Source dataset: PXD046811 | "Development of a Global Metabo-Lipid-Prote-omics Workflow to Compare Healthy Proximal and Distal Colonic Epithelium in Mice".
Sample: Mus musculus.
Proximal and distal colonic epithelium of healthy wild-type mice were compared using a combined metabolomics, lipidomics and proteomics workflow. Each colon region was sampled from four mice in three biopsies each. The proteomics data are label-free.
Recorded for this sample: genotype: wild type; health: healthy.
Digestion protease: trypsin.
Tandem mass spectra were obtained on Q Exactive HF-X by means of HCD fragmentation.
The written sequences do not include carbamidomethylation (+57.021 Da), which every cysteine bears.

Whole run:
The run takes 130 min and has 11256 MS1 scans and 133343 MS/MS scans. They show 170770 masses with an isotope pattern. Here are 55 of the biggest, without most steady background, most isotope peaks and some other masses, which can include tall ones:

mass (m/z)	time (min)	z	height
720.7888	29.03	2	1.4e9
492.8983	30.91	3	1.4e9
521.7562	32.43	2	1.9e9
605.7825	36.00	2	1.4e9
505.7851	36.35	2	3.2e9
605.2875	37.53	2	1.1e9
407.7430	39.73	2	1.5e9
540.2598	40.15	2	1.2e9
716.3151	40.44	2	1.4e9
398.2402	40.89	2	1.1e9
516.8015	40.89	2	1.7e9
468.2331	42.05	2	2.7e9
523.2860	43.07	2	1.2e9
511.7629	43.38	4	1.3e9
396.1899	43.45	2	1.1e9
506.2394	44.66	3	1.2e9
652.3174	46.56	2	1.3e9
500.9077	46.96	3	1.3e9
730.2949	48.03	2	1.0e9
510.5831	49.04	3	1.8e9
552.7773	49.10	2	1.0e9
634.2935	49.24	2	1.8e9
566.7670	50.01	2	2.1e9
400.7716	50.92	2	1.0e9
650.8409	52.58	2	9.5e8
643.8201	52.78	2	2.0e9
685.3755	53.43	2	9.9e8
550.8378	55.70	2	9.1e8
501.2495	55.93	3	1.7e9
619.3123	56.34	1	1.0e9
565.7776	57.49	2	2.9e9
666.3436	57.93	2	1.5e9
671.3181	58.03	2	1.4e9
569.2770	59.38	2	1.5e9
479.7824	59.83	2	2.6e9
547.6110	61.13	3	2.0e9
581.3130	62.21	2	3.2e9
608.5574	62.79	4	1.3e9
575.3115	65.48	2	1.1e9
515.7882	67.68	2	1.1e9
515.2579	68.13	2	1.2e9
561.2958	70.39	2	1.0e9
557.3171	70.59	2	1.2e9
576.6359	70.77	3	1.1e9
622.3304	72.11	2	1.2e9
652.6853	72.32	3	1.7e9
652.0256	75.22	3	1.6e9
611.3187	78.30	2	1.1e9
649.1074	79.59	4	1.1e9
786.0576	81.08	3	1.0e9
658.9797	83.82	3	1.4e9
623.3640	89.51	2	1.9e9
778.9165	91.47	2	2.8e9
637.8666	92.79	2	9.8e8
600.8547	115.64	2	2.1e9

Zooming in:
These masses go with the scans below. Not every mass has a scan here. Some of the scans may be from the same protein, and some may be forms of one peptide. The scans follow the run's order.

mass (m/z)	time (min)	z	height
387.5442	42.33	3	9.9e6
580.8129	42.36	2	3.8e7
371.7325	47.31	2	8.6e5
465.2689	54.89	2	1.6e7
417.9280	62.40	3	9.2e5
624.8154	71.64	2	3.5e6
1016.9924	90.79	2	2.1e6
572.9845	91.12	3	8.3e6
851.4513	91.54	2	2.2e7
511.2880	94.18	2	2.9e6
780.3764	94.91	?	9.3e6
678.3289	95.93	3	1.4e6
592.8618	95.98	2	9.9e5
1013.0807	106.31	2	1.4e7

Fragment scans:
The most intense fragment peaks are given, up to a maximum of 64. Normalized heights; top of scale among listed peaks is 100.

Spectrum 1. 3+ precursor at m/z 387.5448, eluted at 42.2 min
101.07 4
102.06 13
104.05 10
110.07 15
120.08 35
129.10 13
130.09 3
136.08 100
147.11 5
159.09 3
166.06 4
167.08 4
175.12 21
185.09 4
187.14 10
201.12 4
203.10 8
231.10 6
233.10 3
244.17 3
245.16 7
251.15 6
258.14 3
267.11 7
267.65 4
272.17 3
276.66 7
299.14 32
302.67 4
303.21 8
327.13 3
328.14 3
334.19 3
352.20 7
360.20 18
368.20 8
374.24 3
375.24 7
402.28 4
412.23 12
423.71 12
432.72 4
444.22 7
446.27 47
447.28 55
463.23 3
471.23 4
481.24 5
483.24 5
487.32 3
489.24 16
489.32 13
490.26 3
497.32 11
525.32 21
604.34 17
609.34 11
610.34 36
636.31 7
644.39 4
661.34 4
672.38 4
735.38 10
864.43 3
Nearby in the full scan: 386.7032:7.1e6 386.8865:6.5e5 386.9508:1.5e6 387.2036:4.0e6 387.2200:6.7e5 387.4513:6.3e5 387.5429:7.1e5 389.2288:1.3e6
What each peak is: 175.12 y1, 360.20 y3, 489.24 y4, 636.31 y5, 412.23 b4, 525.32 b5, 672.38 b6, 471.23 y4-18, 497.32 a5, 644.39 a6, 101.07 immonium Q, 102.06 immonium E, 120.08 immonium F
Candidate sequences:
1) RPTGLFEGQR | confident
Probable second peptide in the scan: TIHEVTEMDSVKR/4 at m/z 386.95, with 303.21 y2, 352.20 b3, 402.28 y3, 481.24 b4, 489.32 y4, 604.34 y5, 735.38 y6, 864.43 y7

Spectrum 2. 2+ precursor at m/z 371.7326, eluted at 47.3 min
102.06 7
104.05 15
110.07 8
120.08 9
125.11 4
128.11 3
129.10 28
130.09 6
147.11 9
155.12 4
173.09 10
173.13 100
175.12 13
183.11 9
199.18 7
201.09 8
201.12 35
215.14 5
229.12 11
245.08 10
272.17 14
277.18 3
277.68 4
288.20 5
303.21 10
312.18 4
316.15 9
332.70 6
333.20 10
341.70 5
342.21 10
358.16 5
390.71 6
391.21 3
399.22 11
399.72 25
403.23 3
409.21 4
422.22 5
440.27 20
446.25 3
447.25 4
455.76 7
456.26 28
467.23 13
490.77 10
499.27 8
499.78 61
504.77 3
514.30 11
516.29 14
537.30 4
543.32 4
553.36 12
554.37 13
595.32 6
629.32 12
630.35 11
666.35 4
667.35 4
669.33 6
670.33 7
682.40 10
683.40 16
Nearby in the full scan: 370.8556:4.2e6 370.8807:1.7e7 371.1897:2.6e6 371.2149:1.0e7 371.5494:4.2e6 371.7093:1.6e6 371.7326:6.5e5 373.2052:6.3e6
What each peak is: 175.12 y1, 288.20 y2, 543.32 y5, 183.11 b2-17
Candidate sequences:
1) AKASPLR | tentative
2) KAATVPR | doubtful
More than one sequence is compatible with the scan.

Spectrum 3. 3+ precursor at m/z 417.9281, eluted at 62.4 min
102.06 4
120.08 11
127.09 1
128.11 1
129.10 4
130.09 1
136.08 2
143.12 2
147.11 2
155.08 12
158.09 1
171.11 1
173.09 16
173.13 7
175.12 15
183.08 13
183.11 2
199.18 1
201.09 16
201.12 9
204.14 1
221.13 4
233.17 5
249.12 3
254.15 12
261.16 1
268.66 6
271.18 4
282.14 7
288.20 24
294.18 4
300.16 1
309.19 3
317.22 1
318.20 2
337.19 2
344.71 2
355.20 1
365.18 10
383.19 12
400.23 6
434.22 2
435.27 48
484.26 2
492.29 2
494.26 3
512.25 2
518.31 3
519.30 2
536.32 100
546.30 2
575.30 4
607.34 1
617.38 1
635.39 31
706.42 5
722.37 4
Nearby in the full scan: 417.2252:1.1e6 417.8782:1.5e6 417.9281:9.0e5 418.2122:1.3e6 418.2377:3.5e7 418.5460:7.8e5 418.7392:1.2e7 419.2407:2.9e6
What each peak is: 175.12 y1, 249.12 b2, 617.38 b5, 309.19 b5^2, 158.09 y1-17, 221.13 a2, 120.08 immonium F
Candidate sequences:
1) TFRVLLPLHR | fairly confident
Probable second peptide in the scan: EAVTFLR/2 at m/z 418.24, with 201.09 b2, 288.20 y2, 300.16 b3, 435.27 y3, 536.32 y4, 635.39 y5, 706.42 y6

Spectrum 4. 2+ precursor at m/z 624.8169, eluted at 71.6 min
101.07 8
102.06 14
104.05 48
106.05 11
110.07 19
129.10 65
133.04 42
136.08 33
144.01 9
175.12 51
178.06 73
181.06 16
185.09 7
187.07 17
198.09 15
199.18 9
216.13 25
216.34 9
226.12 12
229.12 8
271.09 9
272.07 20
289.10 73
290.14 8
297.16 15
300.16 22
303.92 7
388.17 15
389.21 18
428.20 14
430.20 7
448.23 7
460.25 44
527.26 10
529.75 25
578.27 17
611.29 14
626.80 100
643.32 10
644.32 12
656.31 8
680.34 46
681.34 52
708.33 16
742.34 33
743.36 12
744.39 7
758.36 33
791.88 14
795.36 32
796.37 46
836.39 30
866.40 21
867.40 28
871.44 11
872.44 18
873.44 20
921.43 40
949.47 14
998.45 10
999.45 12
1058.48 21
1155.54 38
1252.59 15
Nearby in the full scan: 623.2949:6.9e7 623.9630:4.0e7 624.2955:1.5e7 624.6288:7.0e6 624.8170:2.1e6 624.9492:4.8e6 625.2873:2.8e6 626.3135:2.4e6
What each peak is: 175.12 y1, 708.33 y5, 836.39 y6, 949.47 y7, 187.07 b2, 300.16 b3, 101.07 immonium Q, 102.06 immonium E
Candidate sequences:
1) DALIQFQEER | fairly confident
Probable second peptide in the scan: SKPGAAMVEMADGYAVDR/3 at m/z 623.30, with 216.13 b2, 290.14 y2, 389.21 y3, 460.25 y4, 643.32 b7, 680.34 y6, 795.36 y7, 866.40 y8, 871.44 b9

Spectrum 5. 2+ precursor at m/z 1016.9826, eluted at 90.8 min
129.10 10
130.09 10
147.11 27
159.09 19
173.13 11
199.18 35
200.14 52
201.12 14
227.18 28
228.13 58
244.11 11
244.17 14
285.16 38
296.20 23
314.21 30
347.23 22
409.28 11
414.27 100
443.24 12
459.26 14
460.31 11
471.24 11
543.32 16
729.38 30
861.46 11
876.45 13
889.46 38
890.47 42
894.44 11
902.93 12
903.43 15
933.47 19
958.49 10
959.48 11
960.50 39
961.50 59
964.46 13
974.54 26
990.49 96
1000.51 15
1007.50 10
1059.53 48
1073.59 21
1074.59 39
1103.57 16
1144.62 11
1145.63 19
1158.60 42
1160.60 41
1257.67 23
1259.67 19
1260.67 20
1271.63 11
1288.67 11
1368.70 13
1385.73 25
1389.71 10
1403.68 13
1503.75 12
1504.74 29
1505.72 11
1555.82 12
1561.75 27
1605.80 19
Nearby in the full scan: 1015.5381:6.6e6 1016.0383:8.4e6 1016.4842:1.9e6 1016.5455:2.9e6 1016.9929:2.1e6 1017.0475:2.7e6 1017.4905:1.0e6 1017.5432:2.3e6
What each peak is: 147.11 y1, 414.27 y4, 543.32 y5, 729.38 y7, 876.45 y8, 933.47 y9, 990.49 y10, 1103.57 y11, 1160.60 y12, 1288.67 y13, 1403.68 y14, 1504.74 y15, 1561.75 y16, 902.93 y18^2, 959.48 y19^2, 228.13 b2, 285.16 b3, 471.24 b4, 129.10 y1-18, 130.09 y1-17, 1271.63 y13-17, 200.14 a2, 443.24 a4, 244.11 int GW, 159.09 immonium W, 903.43 y18^2 M+1
Candidate sequences:
1) NIGWGTDQGIGGFGEEPGIK at M+1 | fairly confident

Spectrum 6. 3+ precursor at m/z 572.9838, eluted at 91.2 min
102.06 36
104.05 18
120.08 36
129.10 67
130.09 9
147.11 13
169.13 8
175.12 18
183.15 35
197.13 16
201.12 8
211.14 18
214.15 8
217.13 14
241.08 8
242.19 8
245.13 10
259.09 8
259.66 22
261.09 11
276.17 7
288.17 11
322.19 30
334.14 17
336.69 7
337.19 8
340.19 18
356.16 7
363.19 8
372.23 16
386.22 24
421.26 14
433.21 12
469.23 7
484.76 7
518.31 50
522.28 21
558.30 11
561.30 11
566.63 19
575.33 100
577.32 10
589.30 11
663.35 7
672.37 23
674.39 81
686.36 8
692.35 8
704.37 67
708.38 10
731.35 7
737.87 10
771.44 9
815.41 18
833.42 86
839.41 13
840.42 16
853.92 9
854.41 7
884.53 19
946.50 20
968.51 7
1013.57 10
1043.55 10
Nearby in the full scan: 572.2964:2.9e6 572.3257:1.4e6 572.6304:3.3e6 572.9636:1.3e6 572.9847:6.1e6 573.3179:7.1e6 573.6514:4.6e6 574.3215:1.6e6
What each peak is: 175.12 y1, 322.19 y2, 421.26 y3, 518.31 y4, 259.66 y4^2, 704.37 y6, 833.42 y7, 946.50 y8, 1043.55 y9, 522.28 y9^2, 242.19 b2, 674.39 b6, 771.44 b7, 386.22 b7^2, 884.53 b8, 1013.57 b9, 686.36 y6-18, 815.41 y7-18, 558.30 b5-17, 169.13 int VP-28, 183.15 int PI-28, 197.13 int VP, 211.14 int PI, 241.08 int EE-18, 259.09 int EE, 334.14 int AFD, 340.19 int PIE, 433.21 int AFDV, 469.23 int PIEE, 102.06 immonium E, 120.08 immonium F
Candidate sequences:
1) LKAFDVPIEEGPVFR | confident

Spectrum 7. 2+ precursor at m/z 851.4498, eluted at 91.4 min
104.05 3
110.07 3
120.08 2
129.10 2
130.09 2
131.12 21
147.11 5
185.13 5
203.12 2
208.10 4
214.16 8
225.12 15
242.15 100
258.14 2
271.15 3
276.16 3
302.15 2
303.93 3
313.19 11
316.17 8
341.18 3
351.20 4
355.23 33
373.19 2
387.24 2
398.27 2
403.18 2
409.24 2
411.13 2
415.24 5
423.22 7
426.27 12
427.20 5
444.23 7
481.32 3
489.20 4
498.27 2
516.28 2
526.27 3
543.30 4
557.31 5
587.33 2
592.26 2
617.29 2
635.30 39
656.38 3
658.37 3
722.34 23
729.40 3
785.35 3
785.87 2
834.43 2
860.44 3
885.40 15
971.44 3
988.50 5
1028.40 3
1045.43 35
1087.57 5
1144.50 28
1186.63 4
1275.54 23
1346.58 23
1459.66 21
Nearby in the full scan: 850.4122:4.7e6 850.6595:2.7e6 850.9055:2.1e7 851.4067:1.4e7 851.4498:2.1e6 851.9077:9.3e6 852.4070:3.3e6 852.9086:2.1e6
What each peak is: 587.33 y6, 658.37 y7, 729.40 y8, 860.44 y9, 988.50 y10, 1087.57 y11, 403.18 b4, 104.05 immonium M
Candidate sequences:
1) TATEIVVQMAAANGIGR | fairly confident

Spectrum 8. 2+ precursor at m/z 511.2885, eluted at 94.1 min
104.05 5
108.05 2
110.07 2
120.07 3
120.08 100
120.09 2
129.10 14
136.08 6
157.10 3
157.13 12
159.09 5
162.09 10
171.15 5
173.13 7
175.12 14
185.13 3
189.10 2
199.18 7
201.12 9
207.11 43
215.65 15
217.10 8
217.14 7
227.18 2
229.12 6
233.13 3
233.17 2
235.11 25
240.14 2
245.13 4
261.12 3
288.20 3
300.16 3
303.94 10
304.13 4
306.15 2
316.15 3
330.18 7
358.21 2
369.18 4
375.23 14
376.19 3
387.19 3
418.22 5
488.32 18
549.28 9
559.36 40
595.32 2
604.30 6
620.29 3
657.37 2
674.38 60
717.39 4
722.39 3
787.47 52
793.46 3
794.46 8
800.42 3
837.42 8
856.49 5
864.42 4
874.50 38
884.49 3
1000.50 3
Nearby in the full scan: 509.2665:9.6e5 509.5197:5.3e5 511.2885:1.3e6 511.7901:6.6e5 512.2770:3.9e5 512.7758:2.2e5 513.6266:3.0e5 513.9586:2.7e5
What each peak is: 175.12 y1, 288.20 y2, 375.23 y3, 488.32 y4, 559.36 y5, 674.38 y6, 787.47 y7, 874.50 y8, 235.11 b2, 358.21 y3-17, 856.49 y8-18, 217.10 b2-18, 330.18 b3-18, 207.11 a2, 157.13 int AL-28, 173.13 int SL-28, 185.13 int AL, 201.12 int SL, 229.12 int LD, 300.16 int LDA, 316.15 int SLD, 120.08 immonium F
Candidate sequences:
1) FSLDALSLR | confident

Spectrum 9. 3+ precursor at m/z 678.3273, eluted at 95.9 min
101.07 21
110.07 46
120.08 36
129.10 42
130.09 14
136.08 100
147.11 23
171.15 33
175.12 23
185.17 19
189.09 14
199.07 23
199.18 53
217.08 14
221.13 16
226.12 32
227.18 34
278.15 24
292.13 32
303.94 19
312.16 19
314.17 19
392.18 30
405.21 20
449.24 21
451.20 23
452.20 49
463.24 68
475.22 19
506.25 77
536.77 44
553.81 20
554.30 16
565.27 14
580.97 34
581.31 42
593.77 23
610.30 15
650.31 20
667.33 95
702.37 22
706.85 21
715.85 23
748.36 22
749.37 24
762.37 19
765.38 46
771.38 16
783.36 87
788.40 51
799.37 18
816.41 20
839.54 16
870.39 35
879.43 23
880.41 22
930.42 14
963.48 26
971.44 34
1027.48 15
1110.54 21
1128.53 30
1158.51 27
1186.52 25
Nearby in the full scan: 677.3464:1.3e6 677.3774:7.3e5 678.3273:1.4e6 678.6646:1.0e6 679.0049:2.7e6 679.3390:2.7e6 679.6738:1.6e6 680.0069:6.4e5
What each peak is: 175.12 y1, 783.36 y6, 392.18 y6^2, 870.39 y7, 971.44 y8, 1186.52 y10, 593.77 y10^2, 650.31 y11^2, 706.85 y12^2, 217.08 b2, 762.37 y13-17^2, 199.07 b2-18, 312.16 b3-18, 475.22 b4-18, 189.09 a2, 405.21 int LYQ, 101.07 immonium Q, 110.07 immonium H, 136.08 immonium Y
Candidate sequences:
1) ESLYQLLSQTSPENMHR | fairly confident
Probable second peptide in the scan: QDRFAGLHFFNPVPMMK/3 at m/z 679.01, with 147.11 y1, 278.15 y2, 506.25 y4, 702.37 y6, 788.40 b7, 816.41 y7, 963.48 y8, 1110.54 y9

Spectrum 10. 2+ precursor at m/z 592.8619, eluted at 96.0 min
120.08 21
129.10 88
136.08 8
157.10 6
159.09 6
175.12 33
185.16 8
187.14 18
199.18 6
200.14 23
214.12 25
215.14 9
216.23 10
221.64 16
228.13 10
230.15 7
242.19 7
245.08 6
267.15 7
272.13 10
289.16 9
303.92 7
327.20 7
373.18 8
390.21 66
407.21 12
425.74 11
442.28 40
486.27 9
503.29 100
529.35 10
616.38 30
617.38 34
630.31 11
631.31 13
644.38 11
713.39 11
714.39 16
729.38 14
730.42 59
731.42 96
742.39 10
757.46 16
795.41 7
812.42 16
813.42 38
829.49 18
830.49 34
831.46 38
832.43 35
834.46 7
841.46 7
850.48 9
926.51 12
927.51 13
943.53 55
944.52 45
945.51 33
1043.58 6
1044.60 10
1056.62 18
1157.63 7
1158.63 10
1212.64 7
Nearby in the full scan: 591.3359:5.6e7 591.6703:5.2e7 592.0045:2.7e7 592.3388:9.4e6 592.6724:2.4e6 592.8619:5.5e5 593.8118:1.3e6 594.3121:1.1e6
What each peak is: 175.12 y1, 529.35 y4, 644.38 y5, 757.46 y6, 943.53 y7, 1056.62 y8, 242.19 b2, 926.51 y7-17, 159.09 immonium W, 927.51 y7-17 M+1
Candidate sequences:
1) KLWLDQLLR | fairly confident
Probable second peptide in the scan: TKGVDEVTIVNILTNR/3 at m/z 591.34, with 230.15 b2, 289.16 y2, 390.21 y3, 503.29 y4, 616.38 y5, 630.31 b6, 729.38 b7, 730.42 y6, 829.49 y7

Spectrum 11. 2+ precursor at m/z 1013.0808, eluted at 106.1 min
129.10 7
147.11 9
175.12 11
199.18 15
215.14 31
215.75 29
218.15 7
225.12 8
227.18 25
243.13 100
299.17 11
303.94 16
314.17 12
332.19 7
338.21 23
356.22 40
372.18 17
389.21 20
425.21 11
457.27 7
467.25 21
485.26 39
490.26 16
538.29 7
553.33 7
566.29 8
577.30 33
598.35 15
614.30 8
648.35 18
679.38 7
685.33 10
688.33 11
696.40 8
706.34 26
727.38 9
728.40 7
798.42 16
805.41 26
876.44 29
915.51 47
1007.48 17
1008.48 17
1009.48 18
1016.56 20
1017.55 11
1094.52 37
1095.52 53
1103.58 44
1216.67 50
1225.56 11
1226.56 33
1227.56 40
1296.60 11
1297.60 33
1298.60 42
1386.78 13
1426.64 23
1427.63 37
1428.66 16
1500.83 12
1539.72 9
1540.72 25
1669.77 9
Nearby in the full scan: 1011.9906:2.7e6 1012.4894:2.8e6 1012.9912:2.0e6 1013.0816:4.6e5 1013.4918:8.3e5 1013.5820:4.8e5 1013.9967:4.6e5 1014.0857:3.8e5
What each peak is: 175.12 y1, 648.35 y5, 915.51 y8, 1016.56 y9, 1103.58 y10, 1216.67 y11, 1386.78 y13, 1500.83 y14, 227.18 b2, 696.40 b7, 679.38 b7-17, 199.18 a2
Candidate sequences:
1) LIIGQNGILSTPAVSCIIR | confident
Probable second peptide in the scan: ELLELEAMSMAVESTGNAK/2 at m/z 1011.99, with 147.11 y1, 218.15 y2, 243.13 b2, 332.19 y3, 356.22 b3, 389.21 y4, 485.26 b4, 490.26 y5, 577.30 y6, 598.35 b5, 706.34 y7, 805.41 y8, 876.44 y9, 1007.48 y10, 1094.52 y11, 1225.56 y12, 1296.60 y13

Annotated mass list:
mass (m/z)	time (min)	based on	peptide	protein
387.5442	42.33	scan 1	RPTGLFEGQR	Pgm5
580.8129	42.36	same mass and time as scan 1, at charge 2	RPTGLFEGQR	Pgm5
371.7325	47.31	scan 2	AKASPLR (only a guess)	-
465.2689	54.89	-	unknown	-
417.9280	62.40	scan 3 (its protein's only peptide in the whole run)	TFRVLLPLHR	Hdac3 (rests on one peptide)
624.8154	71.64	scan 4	DALIQFQEER	Mical1
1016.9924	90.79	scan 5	NIGWGTDQGIGGFGEEPGIK at M+1	Ier3ip1
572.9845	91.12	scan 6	LKAFDVPIEEGPVFR	Glod5
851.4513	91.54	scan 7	TATEIVVQMAAANGIGR	Pgm5
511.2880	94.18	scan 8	FSLDALSLR	Dync1li1
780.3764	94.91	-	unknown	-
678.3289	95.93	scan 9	ESLYQLLSQTSPENMHR	Mical1
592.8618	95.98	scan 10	KLWLDQLLR	Mical1
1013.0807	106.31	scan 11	LIIGQNGILSTPAVSCIIR	Pgm5

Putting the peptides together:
- Scans 1, 7 and 11: 3 peptides of Phosphoglucomutase-like protein 5 (Pgm5, Q8BZF8). These scans cover residues 29-38 and 74-109 of its 567 residues.
- Scans 4, 9 and 10: 3 peptides of [F-actin]-monooxygenase MICAL1 (Mical1, Q8VDP3). These scans cover residues 437-453, 955-963 and 1032-1041 of its 1048 residues.